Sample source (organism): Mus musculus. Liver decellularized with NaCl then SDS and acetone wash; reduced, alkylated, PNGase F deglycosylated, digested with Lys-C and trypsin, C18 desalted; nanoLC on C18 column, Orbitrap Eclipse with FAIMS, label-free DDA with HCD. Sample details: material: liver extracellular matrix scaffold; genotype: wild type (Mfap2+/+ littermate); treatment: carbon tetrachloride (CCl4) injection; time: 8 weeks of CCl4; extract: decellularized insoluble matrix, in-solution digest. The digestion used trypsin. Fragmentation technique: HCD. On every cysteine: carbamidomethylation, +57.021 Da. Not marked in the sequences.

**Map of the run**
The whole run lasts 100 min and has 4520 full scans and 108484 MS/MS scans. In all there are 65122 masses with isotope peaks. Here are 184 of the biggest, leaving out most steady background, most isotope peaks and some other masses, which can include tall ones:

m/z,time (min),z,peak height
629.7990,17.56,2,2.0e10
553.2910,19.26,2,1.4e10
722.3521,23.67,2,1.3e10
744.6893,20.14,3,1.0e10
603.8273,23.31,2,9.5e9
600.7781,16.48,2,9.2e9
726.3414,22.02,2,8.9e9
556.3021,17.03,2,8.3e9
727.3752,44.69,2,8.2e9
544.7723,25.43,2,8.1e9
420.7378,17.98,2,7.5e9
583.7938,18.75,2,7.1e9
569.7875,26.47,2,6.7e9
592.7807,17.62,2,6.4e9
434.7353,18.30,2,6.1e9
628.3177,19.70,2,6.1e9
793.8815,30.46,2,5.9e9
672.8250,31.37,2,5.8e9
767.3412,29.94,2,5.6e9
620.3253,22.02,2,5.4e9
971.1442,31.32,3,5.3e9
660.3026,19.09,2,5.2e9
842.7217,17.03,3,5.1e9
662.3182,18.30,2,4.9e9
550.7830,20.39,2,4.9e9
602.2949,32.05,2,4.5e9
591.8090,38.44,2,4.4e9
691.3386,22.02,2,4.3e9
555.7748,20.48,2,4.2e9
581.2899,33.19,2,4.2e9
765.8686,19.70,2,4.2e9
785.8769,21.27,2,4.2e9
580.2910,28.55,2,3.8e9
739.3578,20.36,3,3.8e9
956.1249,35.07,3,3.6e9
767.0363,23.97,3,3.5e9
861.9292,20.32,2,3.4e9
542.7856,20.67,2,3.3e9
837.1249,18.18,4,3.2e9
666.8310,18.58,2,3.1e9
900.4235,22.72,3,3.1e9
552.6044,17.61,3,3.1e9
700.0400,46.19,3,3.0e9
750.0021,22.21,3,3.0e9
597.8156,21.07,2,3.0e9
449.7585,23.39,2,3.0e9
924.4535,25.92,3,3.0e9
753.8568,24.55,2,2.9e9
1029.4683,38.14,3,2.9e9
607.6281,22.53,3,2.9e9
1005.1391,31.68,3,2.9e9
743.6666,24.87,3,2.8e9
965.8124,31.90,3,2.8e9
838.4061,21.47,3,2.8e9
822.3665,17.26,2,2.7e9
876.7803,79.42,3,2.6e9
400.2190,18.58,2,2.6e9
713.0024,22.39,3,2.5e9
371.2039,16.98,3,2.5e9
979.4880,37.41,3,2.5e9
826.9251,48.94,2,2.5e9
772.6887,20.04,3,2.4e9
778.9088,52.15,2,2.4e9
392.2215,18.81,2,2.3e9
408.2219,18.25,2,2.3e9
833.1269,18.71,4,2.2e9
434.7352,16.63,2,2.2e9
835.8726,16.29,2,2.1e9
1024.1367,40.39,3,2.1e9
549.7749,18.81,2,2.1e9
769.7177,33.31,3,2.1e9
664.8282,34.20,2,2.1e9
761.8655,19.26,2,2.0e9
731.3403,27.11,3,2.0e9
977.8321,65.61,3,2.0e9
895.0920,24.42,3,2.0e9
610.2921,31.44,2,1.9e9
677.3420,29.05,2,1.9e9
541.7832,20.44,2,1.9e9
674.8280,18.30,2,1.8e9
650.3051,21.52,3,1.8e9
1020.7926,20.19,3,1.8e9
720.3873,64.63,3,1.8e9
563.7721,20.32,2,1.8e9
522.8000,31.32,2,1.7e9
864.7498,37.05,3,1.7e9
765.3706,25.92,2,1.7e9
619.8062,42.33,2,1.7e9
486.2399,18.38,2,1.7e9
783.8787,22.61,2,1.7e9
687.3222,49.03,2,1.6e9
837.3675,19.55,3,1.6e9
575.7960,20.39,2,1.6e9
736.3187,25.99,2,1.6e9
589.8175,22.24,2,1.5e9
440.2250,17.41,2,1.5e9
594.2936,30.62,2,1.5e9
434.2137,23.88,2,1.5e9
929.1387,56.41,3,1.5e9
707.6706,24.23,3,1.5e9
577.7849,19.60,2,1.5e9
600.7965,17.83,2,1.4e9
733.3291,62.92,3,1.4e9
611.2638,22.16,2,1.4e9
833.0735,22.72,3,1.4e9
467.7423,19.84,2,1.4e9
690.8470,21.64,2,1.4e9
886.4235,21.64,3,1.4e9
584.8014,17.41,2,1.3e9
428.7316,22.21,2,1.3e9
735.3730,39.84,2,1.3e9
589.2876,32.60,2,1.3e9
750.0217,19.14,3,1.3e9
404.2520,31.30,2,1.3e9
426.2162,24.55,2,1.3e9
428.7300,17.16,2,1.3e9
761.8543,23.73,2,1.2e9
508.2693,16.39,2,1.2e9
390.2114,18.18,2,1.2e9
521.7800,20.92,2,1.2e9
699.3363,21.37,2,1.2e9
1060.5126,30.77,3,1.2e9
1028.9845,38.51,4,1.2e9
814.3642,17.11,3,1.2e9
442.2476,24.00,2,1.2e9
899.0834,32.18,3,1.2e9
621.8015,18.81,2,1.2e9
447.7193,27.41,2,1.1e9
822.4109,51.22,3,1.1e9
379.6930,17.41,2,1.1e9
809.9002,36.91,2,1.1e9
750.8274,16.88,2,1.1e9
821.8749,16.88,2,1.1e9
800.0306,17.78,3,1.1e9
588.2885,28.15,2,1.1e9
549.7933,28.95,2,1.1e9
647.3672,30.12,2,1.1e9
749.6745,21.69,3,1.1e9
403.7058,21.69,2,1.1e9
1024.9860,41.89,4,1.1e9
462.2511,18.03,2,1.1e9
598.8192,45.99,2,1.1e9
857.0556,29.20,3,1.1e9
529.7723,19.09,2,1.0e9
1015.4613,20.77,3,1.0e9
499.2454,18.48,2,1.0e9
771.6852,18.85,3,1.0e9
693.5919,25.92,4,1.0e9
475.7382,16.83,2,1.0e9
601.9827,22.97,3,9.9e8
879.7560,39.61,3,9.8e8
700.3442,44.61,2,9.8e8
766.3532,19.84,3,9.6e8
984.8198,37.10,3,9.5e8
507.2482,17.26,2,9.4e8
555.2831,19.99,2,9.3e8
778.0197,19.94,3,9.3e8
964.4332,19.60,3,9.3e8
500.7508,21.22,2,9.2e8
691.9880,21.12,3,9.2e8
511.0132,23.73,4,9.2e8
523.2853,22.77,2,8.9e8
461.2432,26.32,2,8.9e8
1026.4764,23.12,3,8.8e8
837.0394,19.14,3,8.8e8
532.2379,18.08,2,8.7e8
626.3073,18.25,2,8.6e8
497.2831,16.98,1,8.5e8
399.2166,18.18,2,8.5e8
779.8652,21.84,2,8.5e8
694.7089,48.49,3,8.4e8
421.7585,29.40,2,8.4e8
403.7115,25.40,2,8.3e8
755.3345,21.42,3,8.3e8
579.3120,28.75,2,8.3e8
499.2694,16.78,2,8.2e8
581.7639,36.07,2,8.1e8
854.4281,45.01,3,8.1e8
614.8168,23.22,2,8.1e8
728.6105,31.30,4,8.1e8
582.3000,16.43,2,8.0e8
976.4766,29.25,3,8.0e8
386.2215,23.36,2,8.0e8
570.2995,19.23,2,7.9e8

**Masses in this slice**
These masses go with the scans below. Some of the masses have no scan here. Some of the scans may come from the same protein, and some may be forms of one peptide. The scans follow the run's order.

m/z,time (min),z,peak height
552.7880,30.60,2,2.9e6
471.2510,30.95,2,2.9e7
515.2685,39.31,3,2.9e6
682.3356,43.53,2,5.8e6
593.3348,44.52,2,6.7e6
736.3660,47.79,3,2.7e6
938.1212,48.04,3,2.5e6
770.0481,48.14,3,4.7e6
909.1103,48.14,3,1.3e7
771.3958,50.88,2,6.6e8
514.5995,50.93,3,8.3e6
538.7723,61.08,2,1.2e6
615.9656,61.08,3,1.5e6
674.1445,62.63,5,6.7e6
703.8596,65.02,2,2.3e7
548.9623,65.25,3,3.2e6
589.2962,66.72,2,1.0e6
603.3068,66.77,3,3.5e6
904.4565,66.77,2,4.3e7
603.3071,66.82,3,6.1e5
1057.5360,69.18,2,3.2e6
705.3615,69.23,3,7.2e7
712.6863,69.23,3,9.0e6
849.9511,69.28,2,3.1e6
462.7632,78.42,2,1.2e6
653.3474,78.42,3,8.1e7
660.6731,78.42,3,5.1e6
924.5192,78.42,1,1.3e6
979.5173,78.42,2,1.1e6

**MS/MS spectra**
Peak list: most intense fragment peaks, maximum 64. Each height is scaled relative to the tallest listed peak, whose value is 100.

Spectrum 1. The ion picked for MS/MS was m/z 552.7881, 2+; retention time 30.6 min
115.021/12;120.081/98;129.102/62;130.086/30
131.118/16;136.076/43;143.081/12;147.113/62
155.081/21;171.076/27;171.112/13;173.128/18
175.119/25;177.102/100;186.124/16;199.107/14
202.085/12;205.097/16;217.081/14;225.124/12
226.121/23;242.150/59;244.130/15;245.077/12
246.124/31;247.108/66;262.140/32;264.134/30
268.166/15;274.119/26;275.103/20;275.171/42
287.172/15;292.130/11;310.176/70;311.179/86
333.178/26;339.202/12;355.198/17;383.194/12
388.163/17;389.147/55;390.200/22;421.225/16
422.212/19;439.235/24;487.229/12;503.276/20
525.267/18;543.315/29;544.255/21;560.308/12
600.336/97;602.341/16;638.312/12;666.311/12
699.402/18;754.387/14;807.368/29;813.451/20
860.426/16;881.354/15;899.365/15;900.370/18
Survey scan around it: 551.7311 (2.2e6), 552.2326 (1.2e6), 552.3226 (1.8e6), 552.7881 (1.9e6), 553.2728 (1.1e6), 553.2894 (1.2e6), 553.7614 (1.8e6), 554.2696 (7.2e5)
Putative IDs:
1. QYNVGPLAS[+27.9949]K [probable]
From: Fibronectin (Fn1, P11276)
Matched peaks: y6 600.336, y1-H2O 129.102, y1 147.113, b3-NH3 389.147, immonium Y 136.076, y2 262.140, a2 264.134, y1-NH3 130.086, y5 543.315, y3 333.178, b2-H2O 274.119, b5-H2O 544.255, y8 813.451, b2-NH3 275.103, y7 699.402, b3-H2O 388.163, int. GPL 268.166, y2-H2O 244.130, b7-H2O 754.387, b4-H2O 487.229, int. GPLA 339.202, b2 292.130

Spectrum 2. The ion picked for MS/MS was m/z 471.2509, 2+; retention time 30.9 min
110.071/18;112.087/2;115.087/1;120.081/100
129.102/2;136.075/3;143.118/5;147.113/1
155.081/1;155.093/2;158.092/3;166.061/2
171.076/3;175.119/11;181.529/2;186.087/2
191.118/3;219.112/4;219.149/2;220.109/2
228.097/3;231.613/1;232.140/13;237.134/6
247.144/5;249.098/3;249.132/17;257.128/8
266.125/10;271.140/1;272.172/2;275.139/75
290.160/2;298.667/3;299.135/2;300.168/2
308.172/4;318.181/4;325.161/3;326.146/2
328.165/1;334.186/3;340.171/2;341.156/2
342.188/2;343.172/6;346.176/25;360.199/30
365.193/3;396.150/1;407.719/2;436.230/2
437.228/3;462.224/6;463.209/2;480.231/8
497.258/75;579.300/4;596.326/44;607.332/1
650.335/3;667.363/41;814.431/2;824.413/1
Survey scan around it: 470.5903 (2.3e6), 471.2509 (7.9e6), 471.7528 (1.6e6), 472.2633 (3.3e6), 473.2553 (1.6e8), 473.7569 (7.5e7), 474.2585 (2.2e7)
Putative IDs:
1. [+27.9949]-VFAVHQGR [probable]
From: Fibronectin (Fn1, P11276)
Matched peaks: immonium F 120.081, b2 275.139, y4 497.258, y5 596.326, y6 667.363, y3 360.199, b3 346.176, immonium H 110.071, y4++ 249.132, y2 232.140, y1 175.119, int. HQ 266.125, y4-NH3 480.231, b2-H2O 257.128, y3-NH3 343.172, int. VH 237.134, a2 247.144, int. FA 219.112, y5-NH3 579.300, int. AVH 308.172, a3 318.181, y5++ 298.667, y6-NH3 650.335, y1-NH3 158.092, int. VHQ 365.193, int. FA-CO 191.118, y6++ 334.186, y3-H2O 342.188, y7 814.431, int. AVHQ 436.230, immonium R-NH3 112.087, y7++ 407.719, int. QG 186.087, b3-H2O 328.165

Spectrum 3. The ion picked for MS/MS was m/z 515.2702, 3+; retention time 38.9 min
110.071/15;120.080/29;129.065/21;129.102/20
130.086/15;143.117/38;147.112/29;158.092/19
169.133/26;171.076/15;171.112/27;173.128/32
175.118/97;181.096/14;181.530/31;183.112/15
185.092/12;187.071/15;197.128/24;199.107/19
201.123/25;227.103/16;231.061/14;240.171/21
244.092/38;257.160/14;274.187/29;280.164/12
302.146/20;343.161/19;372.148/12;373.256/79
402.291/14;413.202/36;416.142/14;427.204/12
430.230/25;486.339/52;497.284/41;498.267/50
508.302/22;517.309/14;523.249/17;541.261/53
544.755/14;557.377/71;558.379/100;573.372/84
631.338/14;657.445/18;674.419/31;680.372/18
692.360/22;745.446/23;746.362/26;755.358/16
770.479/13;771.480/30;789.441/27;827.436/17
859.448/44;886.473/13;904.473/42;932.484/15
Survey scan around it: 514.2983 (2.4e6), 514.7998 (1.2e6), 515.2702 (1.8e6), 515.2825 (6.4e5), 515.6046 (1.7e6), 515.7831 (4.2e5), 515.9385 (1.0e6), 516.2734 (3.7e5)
Putative IDs:
1. PTVDQVDDTSIVVR [secure]
From: Fibronectin (Fn1, P11276)
Matched peaks: y1 175.118, y5 573.372, y3 373.256, b5 541.261, y4 486.339, y8 904.473, b4 413.202, y6 674.419, y2 274.187, y7 789.441, a2 171.112, int. VDQ 343.161, y1-NH3 158.092, b2 199.107, b5-H2O 523.249, b7 755.358, b2-H2O 181.096, y2-NH3 257.160, b3-H2O 280.164

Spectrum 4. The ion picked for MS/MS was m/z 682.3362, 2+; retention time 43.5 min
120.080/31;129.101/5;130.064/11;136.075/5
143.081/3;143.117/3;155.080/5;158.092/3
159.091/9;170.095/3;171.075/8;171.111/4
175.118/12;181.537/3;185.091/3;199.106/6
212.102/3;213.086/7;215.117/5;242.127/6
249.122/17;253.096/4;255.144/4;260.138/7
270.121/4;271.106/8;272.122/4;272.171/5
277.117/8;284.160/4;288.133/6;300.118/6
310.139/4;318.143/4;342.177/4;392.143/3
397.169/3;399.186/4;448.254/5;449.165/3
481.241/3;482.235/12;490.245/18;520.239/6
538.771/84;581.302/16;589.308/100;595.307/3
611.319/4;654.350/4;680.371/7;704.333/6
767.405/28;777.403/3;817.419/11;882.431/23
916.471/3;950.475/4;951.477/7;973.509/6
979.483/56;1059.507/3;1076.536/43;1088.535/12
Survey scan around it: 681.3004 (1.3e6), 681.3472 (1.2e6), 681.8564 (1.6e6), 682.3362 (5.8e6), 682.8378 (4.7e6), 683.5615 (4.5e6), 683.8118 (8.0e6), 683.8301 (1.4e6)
Putative IDs:
1. WTPPDSVVSGYR [secure]
From: Fibronectin (Fn1, P11276)
Matched peaks: y10++ 538.771, y9 979.483, y10 1076.536, y7 767.405, b8 882.431, y9++ 490.245, y5 581.302, b4 482.235, y1 175.118, immonium W 159.091, int. PD 213.086, a2 260.138, y6 680.371, b2 288.133, int. PDS 300.118, int. TP 199.106, immonium Y 136.075, int. TP-CO 171.111, int. PDSV 399.186, int. PPD 310.139, b2-H2O 270.121, int. PPDSVV 595.307, int. PD-CO 185.091, y10-NH3 1059.507, y9-H2O++ 481.241, int. PPDS 397.169, y1-NH3 158.092

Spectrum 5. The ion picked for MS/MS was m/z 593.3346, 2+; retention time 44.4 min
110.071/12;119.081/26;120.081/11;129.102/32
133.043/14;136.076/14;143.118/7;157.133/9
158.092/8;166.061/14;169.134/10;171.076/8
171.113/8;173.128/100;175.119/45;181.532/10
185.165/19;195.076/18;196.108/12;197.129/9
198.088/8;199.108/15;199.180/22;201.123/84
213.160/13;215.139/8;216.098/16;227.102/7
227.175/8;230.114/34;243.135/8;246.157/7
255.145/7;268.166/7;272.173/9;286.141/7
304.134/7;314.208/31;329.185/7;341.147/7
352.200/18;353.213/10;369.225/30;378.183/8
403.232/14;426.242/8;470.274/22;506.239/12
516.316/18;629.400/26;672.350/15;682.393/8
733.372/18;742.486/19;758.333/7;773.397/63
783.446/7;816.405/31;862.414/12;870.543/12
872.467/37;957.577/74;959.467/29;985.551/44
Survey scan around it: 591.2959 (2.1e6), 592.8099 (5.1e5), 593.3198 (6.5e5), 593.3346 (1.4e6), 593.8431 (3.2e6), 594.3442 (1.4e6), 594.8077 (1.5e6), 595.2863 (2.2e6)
Putative IDs:
1. TVLVTW[+15.9949]TPPR [probable]
From: Fibronectin (Fn1, P11276)
Matched peaks: a2 173.128, b2 201.123, y6 773.397, y1 175.119, y8 985.551, y7 872.467, b3 314.208, y3 369.225, y4 470.274, int. VL-CO 185.165, y3-NH3 352.200, int. TP 199.108, y5 672.350, int. VL 213.160, y2 272.173, int. TP-CO 171.113, y1-NH3 158.092, y2-NH3 255.145

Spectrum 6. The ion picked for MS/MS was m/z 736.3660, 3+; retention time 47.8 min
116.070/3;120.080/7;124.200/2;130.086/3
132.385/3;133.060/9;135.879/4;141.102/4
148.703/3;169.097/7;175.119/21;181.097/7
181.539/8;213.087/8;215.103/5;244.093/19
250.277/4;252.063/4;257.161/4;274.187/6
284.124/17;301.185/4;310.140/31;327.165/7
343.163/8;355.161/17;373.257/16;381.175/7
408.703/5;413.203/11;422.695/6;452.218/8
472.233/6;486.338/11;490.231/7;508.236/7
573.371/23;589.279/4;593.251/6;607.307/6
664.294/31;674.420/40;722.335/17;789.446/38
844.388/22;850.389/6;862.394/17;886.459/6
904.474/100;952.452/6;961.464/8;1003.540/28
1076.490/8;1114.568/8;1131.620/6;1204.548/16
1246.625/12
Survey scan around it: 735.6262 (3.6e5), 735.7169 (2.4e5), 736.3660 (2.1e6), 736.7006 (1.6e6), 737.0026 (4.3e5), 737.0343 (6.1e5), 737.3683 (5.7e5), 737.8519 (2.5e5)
Compared with scan 3, this peptide measures about 663.29 Da heavier. The peaks in common include that scan's y1, y2, y3, y4, y5, y6, y7 and y8. Shifted by that mass: that scan's b2 to 862.394 (b9 here), b4 to 1076.490 (b11 here), b5 to 1204.548 (b12 here).
Putative IDs:
1. APDAPPDPTVDQVDDTSIVVR [secure]
From: Fibronectin (Fn1, P11276)
Matched peaks: y8 904.474, y6 674.420, y7 789.446, b7 664.294, int. PPD 310.140, y9 1003.540, y5 573.371, b9-H2O 844.388, y1 175.119, int. DQ 244.093, b9 862.394, b4 355.161, b3 284.124, y3 373.257, b12 1204.548, y11 1246.625, y4 486.338, int. DPTV 413.203, b10 961.464, y10-NH3 1114.568, int. PD 213.087, b5 452.218, int. VDQ 343.163, b11 1076.490, a4 327.165, int. PDAP 381.175, b2 169.097, y2 274.187, int. PPDPTV 607.307, y8-H2O 886.459, int. VD 215.103, y2-NH3 257.161, a2 141.102

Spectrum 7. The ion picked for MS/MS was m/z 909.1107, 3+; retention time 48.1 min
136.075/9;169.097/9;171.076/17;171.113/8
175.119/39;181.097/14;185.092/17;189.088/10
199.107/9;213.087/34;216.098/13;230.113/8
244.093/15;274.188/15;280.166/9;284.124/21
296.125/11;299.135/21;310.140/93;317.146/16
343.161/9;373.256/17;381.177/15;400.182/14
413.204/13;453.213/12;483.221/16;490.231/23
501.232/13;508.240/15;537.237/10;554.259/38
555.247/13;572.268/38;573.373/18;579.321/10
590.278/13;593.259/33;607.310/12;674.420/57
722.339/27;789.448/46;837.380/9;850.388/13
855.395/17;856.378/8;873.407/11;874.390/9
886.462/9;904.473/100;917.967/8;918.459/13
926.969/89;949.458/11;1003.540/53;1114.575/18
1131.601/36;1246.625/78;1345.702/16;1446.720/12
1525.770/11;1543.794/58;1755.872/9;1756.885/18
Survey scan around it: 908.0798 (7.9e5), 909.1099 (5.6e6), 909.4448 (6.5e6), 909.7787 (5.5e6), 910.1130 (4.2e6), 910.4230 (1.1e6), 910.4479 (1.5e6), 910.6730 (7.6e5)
Against scan 6, this peptide measures about 518.23 Da heavier. Recurring here: scan 6's y2, y3, y5, y6, y7, y8, y9 and y11.
Putative IDs:
1. TSQTTAPDAPPDPTVDQVDDTSIVVR [secure]
From: Fibronectin (Fn1, P11276)
Matched peaks: y8 904.473, int. PPD 310.140, y17++ 926.969, y11 1246.625, y14 1543.794, y6 674.420, y9 1003.540, y7 789.448, y1 175.119, b6-H2O 572.268, y10 1131.601, int. PD 213.087, int. PDAPPD 593.259, int. APD 284.124, b3-H2O 299.135, y10-NH3 1114.575, y5 573.373, y16 iso1 1756.885, b2-H2O 171.076, int. PD-CO 185.092, y3 373.256, y12 1345.702, b3 317.146, int. PPDPT 508.240, y2 274.188, int. DQ 244.093, int. PDAP 381.177, int. PT-H2O 181.097, b4-H2O 400.182, b6 590.278, int. SQ 216.098, int. DPTV 413.204, y17-NH3++ 918.459, b5-H2O 501.232, int. PPDPTV 607.310, b2 189.088, int. VDQ 343.161, int. PT 199.107, y16 1755.872, y8-H2O 886.462, int. AP 169.097, y17-H2O++ 917.967, b9-NH3 856.378, int. QT 230.113, int. PT-CO 171.113

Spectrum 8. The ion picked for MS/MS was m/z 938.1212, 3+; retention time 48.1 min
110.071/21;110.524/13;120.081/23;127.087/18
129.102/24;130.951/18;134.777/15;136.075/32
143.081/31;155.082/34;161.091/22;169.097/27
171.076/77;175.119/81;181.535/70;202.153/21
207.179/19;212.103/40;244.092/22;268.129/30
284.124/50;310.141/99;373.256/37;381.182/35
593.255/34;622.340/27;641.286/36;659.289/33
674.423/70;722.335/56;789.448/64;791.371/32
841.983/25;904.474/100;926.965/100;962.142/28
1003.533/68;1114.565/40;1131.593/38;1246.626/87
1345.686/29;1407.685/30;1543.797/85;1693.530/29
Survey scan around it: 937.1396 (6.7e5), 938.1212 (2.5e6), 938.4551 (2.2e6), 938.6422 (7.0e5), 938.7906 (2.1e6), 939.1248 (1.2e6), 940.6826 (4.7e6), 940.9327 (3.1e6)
Relative to scan 7, this peptide measures about 87.03 Da heavier. Recurring here: scan 7's y7, y8, y9, y10, y11, y12, y14 and y17++.
Putative IDs:
1. STSQTTAPDAPPDPTVDQVDDTSIVVR [probable]
From: Fibronectin (Fn1, P11276)
Matched peaks: y8 904.474, y17++ 926.965, int. PPD 310.141, y11 1246.626, y14 1543.797, y1 175.119, b2-H2O 171.076, y6 674.423, y9 1003.533, y7 789.448, int. APD 284.124, y10-NH3 1114.565, y10 1131.593, y3 373.256, int. PDAPPD 593.255, b7-H2O 659.289, y12 1345.686, int. AP 169.097, int. DQ 244.092, a2 161.091

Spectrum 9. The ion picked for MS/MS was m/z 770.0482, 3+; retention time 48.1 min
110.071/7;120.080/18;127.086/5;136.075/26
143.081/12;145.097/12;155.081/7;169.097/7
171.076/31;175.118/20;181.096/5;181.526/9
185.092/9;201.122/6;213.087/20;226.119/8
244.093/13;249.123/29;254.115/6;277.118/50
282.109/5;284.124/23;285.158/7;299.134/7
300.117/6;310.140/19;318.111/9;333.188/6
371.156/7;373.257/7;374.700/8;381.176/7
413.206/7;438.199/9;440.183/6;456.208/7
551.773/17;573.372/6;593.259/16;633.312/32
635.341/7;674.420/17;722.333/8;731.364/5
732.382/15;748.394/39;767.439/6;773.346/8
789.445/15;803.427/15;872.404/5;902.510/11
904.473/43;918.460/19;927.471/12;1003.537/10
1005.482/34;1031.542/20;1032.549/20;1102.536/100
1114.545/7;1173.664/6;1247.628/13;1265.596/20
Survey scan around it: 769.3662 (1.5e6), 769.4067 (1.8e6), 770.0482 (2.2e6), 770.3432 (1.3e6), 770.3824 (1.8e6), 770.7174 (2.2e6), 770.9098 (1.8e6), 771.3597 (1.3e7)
Relative to scan 6, the neutral mass is about 101.05 Da heavier. Shared peaks include that scan's y1, y3, y5, y6, y7, y8 and y9. Moved by the same mass: scan 6's b4 to 456.208 (b5 here).
Putative IDs:
1. TAPDAPPDPTVDQVDDTSIVVR [probable]
From: Fibronectin (Fn1, P11276)
Matched peaks: y8 904.473, y1 175.118, y17-NH3++ 918.460, y6 674.420, y7 789.445, a2 145.097, y9 1003.537, b5-H2O 438.199, b2-H2O 155.081, y3 373.257, b5 456.208, y5 573.372

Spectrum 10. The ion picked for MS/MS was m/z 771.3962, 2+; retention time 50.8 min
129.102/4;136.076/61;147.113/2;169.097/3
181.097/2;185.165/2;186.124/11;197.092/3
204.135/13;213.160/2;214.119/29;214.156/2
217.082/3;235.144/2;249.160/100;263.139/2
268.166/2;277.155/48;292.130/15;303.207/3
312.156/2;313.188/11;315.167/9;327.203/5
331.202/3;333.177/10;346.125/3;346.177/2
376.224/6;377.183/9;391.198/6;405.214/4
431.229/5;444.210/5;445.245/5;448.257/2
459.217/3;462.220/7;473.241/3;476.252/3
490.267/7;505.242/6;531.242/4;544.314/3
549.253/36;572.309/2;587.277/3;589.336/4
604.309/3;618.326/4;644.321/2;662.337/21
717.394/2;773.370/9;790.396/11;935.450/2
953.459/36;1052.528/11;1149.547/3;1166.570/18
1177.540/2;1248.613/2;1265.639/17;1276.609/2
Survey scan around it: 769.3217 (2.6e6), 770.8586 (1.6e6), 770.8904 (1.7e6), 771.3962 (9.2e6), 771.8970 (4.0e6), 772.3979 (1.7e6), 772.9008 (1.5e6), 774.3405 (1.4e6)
Putative IDs:
1. YIVNVYQISEEGK [secure]
From: Fibronectin (Fn1, P11276)
Matched peaks: a2 249.160, immonium Y 136.076, b2 277.155, y8 953.459, y5 549.253, int. VN 214.119, y6 662.337, y10 1166.570, y11 1265.639, int. YQ 292.130, y2 204.135, y7 790.396, y2-H2O 186.124, int. VNV 313.188, y9 1052.528, y3 333.177, y7-NH3 773.370, y3-H2O 315.167, int. NVY 377.183, y4 462.220, b4 490.267, b3 376.224, int. VYQ 391.198, int. NVYQ 505.242, y4-H2O 444.210, int. IVN 327.203, y1-H2O 129.102, y5-H2O 531.242, int. YQI 405.214, b5 589.336, b4-NH3 473.241, int. SEE 346.125, int. SE 217.082, int. VNVY 476.252, y10-NH3 1149.547, int. IV-CO 185.165, y6-H2O 644.321, y11-NH3 1248.613, y8-H2O 935.450, int. VY 263.139, b5-NH3 572.309, y1 147.113, int. IV 213.160, int. VY-CO 235.144

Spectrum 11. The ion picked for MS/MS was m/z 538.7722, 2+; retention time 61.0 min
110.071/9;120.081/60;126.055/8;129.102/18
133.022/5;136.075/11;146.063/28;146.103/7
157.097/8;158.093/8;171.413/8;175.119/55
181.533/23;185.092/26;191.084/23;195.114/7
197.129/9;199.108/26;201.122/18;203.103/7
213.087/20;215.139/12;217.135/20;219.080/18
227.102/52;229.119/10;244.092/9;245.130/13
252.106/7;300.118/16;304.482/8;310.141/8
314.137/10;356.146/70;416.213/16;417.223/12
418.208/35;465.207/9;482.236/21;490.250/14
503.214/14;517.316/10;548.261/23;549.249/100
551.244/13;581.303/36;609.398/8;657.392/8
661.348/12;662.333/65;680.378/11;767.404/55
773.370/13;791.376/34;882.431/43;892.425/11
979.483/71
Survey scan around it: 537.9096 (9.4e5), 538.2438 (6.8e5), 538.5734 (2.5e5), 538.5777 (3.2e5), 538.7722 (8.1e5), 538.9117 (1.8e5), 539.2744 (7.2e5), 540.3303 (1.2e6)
Against scan 4, this peptide measures about 287.13 Da lighter. Shared peaks include scan 4's y1, y5, y6, y7, y9 and y9++.
Putative IDs:
1. PPDSVVSGYR [secure]
From: Fibronectin (Fn1, P11276)
Matched peaks: y9 979.483, y1 175.119, y7 767.404, y8 882.431, y5 581.303, y4 482.236, int. PDS 300.118, y9++ 490.250, y6 680.378, immonium Y 136.075, y4-NH3 465.207, b3 310.141, y1-NH3 158.093, b2 195.114

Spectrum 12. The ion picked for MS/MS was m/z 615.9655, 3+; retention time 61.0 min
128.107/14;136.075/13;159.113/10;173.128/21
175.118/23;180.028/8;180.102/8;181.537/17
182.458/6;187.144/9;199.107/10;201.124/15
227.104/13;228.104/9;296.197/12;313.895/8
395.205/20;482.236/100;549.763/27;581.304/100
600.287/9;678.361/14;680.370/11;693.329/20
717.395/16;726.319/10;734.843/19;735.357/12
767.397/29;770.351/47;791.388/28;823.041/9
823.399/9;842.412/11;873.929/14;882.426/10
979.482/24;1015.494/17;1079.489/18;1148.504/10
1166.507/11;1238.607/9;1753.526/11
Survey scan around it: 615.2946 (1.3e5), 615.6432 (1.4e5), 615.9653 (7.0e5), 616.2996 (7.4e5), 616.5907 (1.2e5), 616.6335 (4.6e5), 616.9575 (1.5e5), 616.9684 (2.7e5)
Putative IDs: none found

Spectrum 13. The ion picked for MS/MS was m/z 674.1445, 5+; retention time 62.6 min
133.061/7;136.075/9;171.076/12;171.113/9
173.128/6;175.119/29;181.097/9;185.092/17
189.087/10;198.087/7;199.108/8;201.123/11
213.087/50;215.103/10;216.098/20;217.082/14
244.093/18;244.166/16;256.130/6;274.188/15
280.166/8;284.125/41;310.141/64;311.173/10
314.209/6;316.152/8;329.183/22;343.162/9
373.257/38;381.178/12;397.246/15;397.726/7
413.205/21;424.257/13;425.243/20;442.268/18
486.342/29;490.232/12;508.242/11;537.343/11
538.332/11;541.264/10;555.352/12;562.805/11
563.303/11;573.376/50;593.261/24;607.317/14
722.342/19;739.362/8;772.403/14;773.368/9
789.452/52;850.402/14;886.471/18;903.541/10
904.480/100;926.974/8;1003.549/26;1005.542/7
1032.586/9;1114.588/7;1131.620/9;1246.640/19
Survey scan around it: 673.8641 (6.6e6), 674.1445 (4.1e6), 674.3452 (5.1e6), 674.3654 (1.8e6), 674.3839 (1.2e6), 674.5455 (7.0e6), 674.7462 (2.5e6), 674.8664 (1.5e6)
Against scan 8, the neutral mass is about 554.34 Da heavier. Recurring here: that scan's y1, y3, y7, y8, y9, y11 and y17++.
Putative IDs:
1. QSLILSTSQTTAPDAPPDPTVDQVDDTSIVVR [secure]
From: Fibronectin (Fn1, P11276)
Matched peaks: y8 904.480, int. PPD 310.141, y7 789.452, int. PD 213.087, y5 573.376, int. APD 284.125, y3 373.257, y4 486.342, y1 175.119, y9 1003.549, int. PDAPPD 593.261, b3 329.183, int. DPTV 413.205, b2 216.098, b4-NH3 425.243, y11 1246.640, int. DQ 244.093, b4 442.268, y8-H2O 886.471, int. PD-CO 185.092, y2 274.188, y14++ 772.403, int. DT 217.082, b4-H2O 424.257, int. ST-H2O 171.076, int. PDAP 381.178, b5 555.352, b5-H2O 537.343, int. PPDPT 508.242, int. SL 201.123, b5-NH3 538.332, b3-H2O 311.173, int. PTVDQ 541.264, int. ST 189.087, int. VD 215.103, int. PT-CO 171.113, y10 1131.620, int. PT-H2O 181.097, int. VDQ 343.162, int. TVD 316.152, int. PT 199.108, y17++ 926.974, b2-H2O 198.087, y10-NH3 1114.588, int. SLI 314.209, int. SL-CO 173.128

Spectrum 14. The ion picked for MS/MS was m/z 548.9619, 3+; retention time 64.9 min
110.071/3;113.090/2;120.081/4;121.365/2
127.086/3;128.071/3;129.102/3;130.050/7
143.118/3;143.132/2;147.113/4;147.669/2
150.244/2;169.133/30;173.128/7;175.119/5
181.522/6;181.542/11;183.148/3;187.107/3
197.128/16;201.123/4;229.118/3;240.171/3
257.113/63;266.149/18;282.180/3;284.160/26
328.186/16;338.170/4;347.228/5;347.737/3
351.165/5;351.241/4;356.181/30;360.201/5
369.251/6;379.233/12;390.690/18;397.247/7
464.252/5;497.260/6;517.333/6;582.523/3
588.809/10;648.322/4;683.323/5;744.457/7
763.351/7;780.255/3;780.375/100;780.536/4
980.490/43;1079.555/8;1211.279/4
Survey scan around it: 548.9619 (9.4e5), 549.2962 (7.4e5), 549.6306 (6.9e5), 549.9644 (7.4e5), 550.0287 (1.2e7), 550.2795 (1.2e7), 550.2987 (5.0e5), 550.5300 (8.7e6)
Putative IDs:
1. [+27.9949]-VEVLPVSLPGEHGQR [probable]
From: Fibronectin (Fn1, P11276)
Matched peaks: y7 780.375, b2 257.113, y9 980.490, int. PV-CO 169.133, b3 356.181, int. PVS 284.160, int. PVS-H2O 266.149, y7++ 390.690, a3 328.186, int. PV 197.128, y11++ 588.809, y10 1079.555, y7-NH3 763.351, int. SL-CO 173.128, int. LPVS 397.247, y4 497.260, y6 683.323, y1 175.119, y3 360.201, int. SL 201.123, b3-H2O 338.170, a2 229.118, int. VS 187.107, immonium H 110.071, b1 128.071

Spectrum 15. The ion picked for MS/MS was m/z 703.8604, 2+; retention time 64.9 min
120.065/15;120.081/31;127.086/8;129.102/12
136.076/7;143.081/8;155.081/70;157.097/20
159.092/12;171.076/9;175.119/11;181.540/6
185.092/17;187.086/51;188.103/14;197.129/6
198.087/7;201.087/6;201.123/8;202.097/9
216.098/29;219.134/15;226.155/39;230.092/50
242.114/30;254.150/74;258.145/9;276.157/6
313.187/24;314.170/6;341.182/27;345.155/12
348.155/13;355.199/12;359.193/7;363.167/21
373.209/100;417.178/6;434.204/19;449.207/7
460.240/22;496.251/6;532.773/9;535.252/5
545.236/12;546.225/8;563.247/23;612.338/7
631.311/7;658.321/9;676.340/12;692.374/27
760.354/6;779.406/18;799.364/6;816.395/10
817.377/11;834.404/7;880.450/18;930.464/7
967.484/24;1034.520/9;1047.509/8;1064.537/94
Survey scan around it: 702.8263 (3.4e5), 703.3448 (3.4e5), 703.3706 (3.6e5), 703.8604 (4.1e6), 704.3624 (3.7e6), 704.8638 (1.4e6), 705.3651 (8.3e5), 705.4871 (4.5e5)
Putative IDs:
1. NTFAEITGLSPGVT [secure]
From: Fibronectin (Fn1, P11276)
Matched peaks: y4 373.209, int. PGV 254.150, immonium F 120.081, int. SPG 242.114, b2 216.098, int. SPGV 341.182, b5 563.247, y5 460.240, b3 363.167, b4 434.204, y1 120.065, y2 219.134, a2 188.103, int. FAE 348.155, y4-H2O 355.199, b5-H2O 545.236, b3-H2O 345.155, b8-NH3 817.377, b8-H2O 816.395, y3-H2O 258.145, b10 1034.520, b6-H2O 658.321, b5-NH3 546.225, y2-H2O 201.123, b2-H2O 198.087, b8 834.404, b9-NH3 930.464, int. TFAE 449.207, int. TGLS 359.193, y7-H2O 612.338, b7-NH3 760.354, b4-NH3 417.178, y3 276.157, int. AEI 314.170, a5 535.252

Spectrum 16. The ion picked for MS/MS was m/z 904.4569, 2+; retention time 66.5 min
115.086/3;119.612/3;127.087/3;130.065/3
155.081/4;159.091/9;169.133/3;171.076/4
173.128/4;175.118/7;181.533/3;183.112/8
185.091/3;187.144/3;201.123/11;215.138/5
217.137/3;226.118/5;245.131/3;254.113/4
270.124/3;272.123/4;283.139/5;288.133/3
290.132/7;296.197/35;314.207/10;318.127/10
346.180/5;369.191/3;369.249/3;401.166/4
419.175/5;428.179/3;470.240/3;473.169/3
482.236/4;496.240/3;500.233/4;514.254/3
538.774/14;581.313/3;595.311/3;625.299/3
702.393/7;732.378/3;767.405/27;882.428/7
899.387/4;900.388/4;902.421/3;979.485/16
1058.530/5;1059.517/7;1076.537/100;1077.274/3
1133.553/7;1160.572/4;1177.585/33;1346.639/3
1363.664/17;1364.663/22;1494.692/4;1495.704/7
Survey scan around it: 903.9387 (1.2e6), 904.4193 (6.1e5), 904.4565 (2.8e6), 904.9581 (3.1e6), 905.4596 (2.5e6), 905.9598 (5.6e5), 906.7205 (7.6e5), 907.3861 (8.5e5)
Relative to scan 4, this peptide measures about 444.24 Da heavier. The peaks in common include scan 4's y1, y7, y9, y10 and y10++. Shifted by that mass: that scan's b2 to 732.378 (b6 here).
Putative IDs:
1. VTIMWTPPDSVVSGYR [secure]
From: Fibronectin (Fn1, P11276)
Matched peaks: y10 1076.537, b3-H2O 296.197, y11 1177.585, y7 767.405, y12 iso1 1364.663, y12 1363.664, y9 979.485, y10++ 538.774, b2 201.123, int. MW 318.127, b3 314.207, immonium W 159.091, b2-H2O 183.112, y10-NH3 1059.517, y1 175.118, y13 iso1 1495.704, y8 882.428, int. MW-CO 290.132, int. TI 215.138, int. TIM 346.180, y10-H2O 1058.530, int. MWT 419.175, y13 1494.692, int. MWT-H2O 401.166, y4 482.236, a2 173.128, int. PPDSVV 595.311, int. WT-H2O 270.124, int. TI-CO 187.144, b6 732.378, y12-NH3 1346.639, int. IM-CO 217.137, int. WT 288.133, int. IM 245.131, int. PPDSV 496.240

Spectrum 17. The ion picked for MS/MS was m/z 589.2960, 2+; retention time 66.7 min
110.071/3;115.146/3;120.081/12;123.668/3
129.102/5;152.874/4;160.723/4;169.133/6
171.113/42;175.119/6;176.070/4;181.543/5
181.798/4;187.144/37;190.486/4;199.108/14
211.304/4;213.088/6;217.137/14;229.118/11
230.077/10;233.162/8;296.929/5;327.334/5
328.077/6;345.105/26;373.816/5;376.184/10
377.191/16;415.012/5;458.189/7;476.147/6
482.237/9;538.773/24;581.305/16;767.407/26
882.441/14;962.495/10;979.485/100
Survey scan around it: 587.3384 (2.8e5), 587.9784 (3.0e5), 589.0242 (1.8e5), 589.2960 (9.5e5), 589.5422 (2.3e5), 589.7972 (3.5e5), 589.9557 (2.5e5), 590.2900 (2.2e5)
Against scan 11, the neutral mass is about 101.05 Da heavier. The peaks in common include scan 11's y1, y4, y5, y7, y8 and y9.
Putative IDs:
1. TPPDSVVSGYR [secure]
From: Fibronectin (Fn1, P11276)
Matched peaks: y9 979.485, a2 171.113, y7 767.407, y10++ 538.773, y5 581.305, y3-H2O 377.191, y8 882.441, b2 199.108, y4 482.237, y1 175.119, int. PD 213.088

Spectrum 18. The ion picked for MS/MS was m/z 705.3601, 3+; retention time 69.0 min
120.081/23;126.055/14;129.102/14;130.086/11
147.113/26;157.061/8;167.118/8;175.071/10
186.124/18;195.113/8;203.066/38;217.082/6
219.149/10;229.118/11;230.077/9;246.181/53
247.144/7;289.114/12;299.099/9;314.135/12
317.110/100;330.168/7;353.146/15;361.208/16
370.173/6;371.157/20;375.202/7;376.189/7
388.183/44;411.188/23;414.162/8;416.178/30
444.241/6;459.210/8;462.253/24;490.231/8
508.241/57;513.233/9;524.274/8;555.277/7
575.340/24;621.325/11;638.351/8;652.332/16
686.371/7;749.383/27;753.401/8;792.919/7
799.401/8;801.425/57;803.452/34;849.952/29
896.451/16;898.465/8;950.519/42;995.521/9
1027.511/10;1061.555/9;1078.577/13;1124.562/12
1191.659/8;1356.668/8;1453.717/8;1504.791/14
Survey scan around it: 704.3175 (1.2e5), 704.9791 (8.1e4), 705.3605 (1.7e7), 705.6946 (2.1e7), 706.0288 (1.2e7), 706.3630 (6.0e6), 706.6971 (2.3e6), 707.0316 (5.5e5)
Putative IDs:
1. SDNVPPPTDLQFVELTDVK [secure]
From: Fibronectin (Fn1, P11276)
Matched peaks: b3 317.110, int. PPPTD 508.241, y14++ 801.425, y2 246.181, a4 388.183, y8 950.519, b2 203.066, y7 803.452, b4 416.178, y15++ 849.952, y1 147.113, y5 575.340, y4 462.253, int. PPTD 411.188, immonium F 120.081, int. PPTDLQ 652.332, y3 361.208, y1-H2O 129.102, y13 1504.791, y9 1078.577, a3 289.114, int. PTD 314.135, y1-NH3 130.086, int. PPPTDL 621.325, int. DL 229.118, a2 175.071, int. FV-CO 219.149, b3-H2O 299.099, int. DN 230.077, b5 513.233, y9-NH3 1061.555, int. PP 195.113, int. PPTDL 524.274, int. PP-CO 167.118, int. ELTD 459.210, y10 1191.659, int. QFV 375.202, y6-H2O 686.371, int. FV 247.144, int. TDL 330.168, int. FVE 376.189, int. PTDLQ 555.277, y4-H2O 444.241, int. TD 217.082

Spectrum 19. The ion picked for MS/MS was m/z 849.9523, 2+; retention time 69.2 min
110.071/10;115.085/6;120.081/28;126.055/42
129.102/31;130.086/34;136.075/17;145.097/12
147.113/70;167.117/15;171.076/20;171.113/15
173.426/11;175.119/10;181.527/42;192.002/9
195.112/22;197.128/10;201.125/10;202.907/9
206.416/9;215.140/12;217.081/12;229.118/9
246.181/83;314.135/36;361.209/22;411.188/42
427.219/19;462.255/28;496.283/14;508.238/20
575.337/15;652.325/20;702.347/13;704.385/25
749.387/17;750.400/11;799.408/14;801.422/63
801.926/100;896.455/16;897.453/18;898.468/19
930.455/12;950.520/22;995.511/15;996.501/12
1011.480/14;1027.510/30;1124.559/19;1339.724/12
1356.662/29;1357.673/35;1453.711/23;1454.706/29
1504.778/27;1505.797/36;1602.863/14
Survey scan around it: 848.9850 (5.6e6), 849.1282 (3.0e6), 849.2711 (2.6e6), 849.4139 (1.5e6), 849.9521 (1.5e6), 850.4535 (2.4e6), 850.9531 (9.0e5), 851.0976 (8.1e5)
Relative to scan 18, this peptide measures about 415.17 Da lighter. Shared peaks include that scan's y1, y2, y3, y4, y5, y8, y13 and y14++.
Putative IDs:
1. PPPTDLQFVELTDVK [secure]
From: Fibronectin (Fn1, P11276)
Matched peaks: y14++ iso1 801.926, y2 246.181, y1 147.113, y14++ 801.422, int. PPTD 411.188, int. PTD 314.135, y1-NH3 130.086, y1-H2O 129.102, b13 iso1 1454.706, immonium F 120.081, y4 462.255, y13 1504.778, y6 704.385, b13 1453.711, y8 950.520, b2 195.112, y3 361.209, b5 508.238, int. PPTDLQ 652.325, int. PTDL 427.219, b10 1124.559, b7 749.387, b8 896.455, b9 995.511, y5 575.337, a2 167.117, int. PTDLQF 702.347, int. TD 217.081, int. LT 215.140, int. DL-CO 201.125, int. LT-H2O 197.128, int. DL 229.118

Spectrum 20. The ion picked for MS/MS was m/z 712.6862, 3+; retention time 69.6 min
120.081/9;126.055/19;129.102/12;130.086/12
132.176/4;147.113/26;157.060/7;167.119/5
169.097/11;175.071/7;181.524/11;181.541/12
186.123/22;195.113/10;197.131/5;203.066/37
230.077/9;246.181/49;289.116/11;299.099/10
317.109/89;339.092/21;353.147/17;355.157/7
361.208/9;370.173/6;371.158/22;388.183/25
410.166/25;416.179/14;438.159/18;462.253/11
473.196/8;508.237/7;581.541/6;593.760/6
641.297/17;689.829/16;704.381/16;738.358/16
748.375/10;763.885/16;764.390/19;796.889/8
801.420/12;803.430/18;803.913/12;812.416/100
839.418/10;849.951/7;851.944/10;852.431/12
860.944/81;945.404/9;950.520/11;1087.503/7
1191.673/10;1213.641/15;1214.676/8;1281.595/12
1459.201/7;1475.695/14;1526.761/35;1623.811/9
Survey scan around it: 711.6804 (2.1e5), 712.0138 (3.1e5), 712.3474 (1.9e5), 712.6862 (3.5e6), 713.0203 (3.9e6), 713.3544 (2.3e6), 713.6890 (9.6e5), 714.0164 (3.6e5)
Compared with scan 18, this peptide measures about 21.98 Da heavier. Recurring here: that scan's b3, b4, y1, y2, y3, y4, y8 and y10. Moved by the same mass, divided by the ion's charge: scan 18's y13 to 1526.761, y14++ to 812.416, y15++ to 860.944.
Putative IDs:
1. SDNVPPPTDLQFVELTDVK plus a sodium ion in place of a proton (+21.982 Da), site not determined [probable]
From: Fibronectin (Fn1, P11276)
Matched peaks: y14++ 812.416, b3 317.109, y15++ 860.944, y2 246.181, b2 203.066, y13 1526.761, y1 147.113, a4 388.183, y13++ iso1 764.390, y13++ 763.885, y6 704.381, b4 416.179, y14-NH3++ 803.913, y1-H2O 129.102, y15-NH3++ 852.431, y1-NH3 130.086, y4 462.253, y8 950.520, a3 289.116, b3-H2O 299.099, y10 1191.673, int. PP 195.113, y15-H2O++ 851.944, int. DN 230.077, y14 1623.811, b9 945.404, y3 361.208, immonium F 120.081, a2 175.071, int. PP-CO 167.119, int. VP 197.131

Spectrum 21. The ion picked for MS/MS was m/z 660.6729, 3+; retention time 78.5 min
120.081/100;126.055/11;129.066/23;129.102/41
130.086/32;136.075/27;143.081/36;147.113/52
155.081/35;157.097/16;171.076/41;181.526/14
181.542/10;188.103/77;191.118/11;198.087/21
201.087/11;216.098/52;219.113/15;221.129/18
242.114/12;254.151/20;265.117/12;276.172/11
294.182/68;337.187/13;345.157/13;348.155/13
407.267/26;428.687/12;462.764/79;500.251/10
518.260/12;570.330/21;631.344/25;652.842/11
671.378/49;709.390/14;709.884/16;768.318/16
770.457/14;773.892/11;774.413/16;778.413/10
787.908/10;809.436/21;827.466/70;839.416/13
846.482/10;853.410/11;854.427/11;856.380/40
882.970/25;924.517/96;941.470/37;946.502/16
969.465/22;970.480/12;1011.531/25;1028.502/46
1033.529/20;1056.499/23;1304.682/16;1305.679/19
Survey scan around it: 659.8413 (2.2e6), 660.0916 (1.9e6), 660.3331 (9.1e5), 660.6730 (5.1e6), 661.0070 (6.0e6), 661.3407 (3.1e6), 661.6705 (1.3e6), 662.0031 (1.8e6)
Putative IDs: no confident match

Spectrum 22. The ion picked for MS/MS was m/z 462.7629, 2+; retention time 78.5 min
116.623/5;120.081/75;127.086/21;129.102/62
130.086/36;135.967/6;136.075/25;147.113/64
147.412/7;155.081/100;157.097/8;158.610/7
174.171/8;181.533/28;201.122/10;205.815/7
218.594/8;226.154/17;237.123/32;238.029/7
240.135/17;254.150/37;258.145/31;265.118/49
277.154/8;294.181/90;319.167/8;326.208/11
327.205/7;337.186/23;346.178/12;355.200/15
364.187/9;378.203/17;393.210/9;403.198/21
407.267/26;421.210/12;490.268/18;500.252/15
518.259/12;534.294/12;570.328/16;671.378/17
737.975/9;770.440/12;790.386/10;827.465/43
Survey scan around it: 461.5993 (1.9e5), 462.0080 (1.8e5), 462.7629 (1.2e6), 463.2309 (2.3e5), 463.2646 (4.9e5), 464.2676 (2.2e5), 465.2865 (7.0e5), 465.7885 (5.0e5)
Putative IDs:
1. PGVTYLFK [secure]
From: Fibronectin (Fn1, P11276)
Matched peaks: b2 155.081, y2 294.181, immonium F 120.081, y1 147.113, y1-H2O 129.102, int. TY 265.118, y7 827.465, b3 254.150, y1-NH3 130.086, int. TY-CO 237.123, int. GVT 258.145, y3 407.267, immonium Y 136.075, b4-H2O 337.186, a2 127.086, a5 490.268, y5 671.378, int. GVT-H2O 240.135, int. TYL 378.203, a3 226.154, y4 570.328, b4 355.200, b5-H2O 500.252, b5 518.259, int. GVTY 421.210, int. VTY-H2O 346.178, y6 770.440, int. VT 201.122, int. VTY 364.187, y2-NH3 277.154, int. GV 157.097, a4 327.205

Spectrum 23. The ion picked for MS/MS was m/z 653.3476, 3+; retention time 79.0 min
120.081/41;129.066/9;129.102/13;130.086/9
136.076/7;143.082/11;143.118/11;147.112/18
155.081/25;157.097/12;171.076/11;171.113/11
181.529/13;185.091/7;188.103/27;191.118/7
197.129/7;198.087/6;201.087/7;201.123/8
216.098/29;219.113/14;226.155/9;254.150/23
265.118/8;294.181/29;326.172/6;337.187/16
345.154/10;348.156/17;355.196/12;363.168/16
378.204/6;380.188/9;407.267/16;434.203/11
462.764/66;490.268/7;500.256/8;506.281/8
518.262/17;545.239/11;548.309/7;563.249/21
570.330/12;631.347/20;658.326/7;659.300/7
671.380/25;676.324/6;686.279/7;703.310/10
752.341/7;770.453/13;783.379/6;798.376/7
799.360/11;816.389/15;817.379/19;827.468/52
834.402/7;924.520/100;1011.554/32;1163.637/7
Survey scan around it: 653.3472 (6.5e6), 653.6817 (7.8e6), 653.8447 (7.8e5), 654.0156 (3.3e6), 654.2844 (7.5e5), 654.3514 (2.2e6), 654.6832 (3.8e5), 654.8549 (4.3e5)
Relative to scan 15, the neutral mass is about 551.31 Da heavier. The peaks in common include that scan's b2, b3, b4, b5 and b8. Moved by the same mass: scan 15's y1 to 671.380 (y5 here), y2 to 770.453 (y6 here), y3 to 827.468 (y7 here), y4 to 924.520 (y8 here), y5 to 1011.554 (y9 here).
Putative IDs:
1. NTFAEITGLSPGVTYLFK [secure]
From: Fibronectin (Fn1, P11276)
Matched peaks: y8 924.520, y8++ 462.764, y7 827.468, immonium F 120.081, y9 1011.554, y2 294.181, b2 216.098, a2 188.103, int. PG 155.081, y5 671.380, int. PGV 254.150, b5 563.249, int. PGVTYL 631.347, b8-NH3 817.379, y1 147.112, int. FAE 348.156, int. PGVTY 518.262, b3 363.168, y3 407.267, b8-H2O 816.389, int. FA 219.113, y1-H2O 129.102, y6 770.453, y4 570.330, int. GLSP 355.196, int. GV 157.097, b4 434.203, b5-H2O 545.239, int. GL 171.113, int. GL-CO 143.118, b3-H2O 345.154, y1-NH3 130.086, int. TY 265.118, y9++ 506.281, int. LS 201.123, immonium Y 136.076, b8 834.402, b6-H2O 658.326, int. SP 185.091, int. FA-CO 191.118, int. AE 201.087, b6-NH3 659.300, y11-H2O 1163.637, b6 676.324, b2-H2O 198.087, int. TYL 378.204

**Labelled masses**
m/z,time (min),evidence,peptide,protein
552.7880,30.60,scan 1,QYNVGPLAS[+27.9949]K,Fn1
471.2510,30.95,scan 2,[+27.9949]-VFAVHQGR,Fn1
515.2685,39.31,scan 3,PTVDQVDDTSIVVR,Fn1
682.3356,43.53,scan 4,WTPPDSVVSGYR,Fn1
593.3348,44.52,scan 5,TVLVTW[+15.9949]TPPR,Fn1
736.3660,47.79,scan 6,APDAPPDPTVDQVDDTSIVVR,Fn1
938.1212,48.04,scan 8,STSQTTAPDAPPDPTVDQVDDTSIVVR,Fn1
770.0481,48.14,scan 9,TAPDAPPDPTVDQVDDTSIVVR,Fn1
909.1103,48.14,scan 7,TSQTTAPDAPPDPTVDQVDDTSIVVR,Fn1
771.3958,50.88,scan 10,YIVNVYQISEEGK,Fn1
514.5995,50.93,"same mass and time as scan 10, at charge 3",YIVNVYQISEEGK,Fn1
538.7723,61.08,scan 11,PPDSVVSGYR,Fn1
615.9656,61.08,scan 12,unlabelled,-
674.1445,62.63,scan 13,QSLILSTSQTTAPDAPPDPTVDQVDDTSIVVR,Fn1
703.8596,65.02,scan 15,NTFAEITGLSPGVT,Fn1
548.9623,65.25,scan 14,[+27.9949]-VEVLPVSLPGEHGQR,Fn1
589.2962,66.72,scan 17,TPPDSVVSGYR,Fn1
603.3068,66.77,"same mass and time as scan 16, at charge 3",VTIMWTPPDSVVSGYR,Fn1
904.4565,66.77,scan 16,VTIMWTPPDSVVSGYR,Fn1
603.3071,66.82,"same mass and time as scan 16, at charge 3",VTIMWTPPDSVVSGYR,Fn1
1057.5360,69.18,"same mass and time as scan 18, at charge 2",SDNVPPPTDLQFVELTDVK,Fn1
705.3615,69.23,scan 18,SDNVPPPTDLQFVELTDVK,Fn1
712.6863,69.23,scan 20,"SDNVPPPTDLQFVELTDVK, carrying a sodium ion in place of a proton (+21.982 Da) at an undetermined site",Fn1
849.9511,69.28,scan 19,PPPTDLQFVELTDVK,Fn1
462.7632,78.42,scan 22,PGVTYLFK,Fn1
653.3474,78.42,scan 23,NTFAEITGLSPGVTYLFK,Fn1
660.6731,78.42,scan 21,unlabelled,-
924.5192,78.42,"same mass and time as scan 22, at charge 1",PGVTYLFK,Fn1
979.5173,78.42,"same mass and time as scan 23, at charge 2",NTFAEITGLSPGVTYLFK,Fn1

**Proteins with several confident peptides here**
- Scans 1, 2, 3, 4, 5, 6, 7, 8, 9, 10, 11, 13, 14, 15, 16, 17, 18, 19, 20, 22 and 23: 20 peptides of Fibronectin (Fn1, P11276). These scans cover residues 785-829, 903-952, 958-983, 1011-1020 and 1040-1049 of its 2477 residues.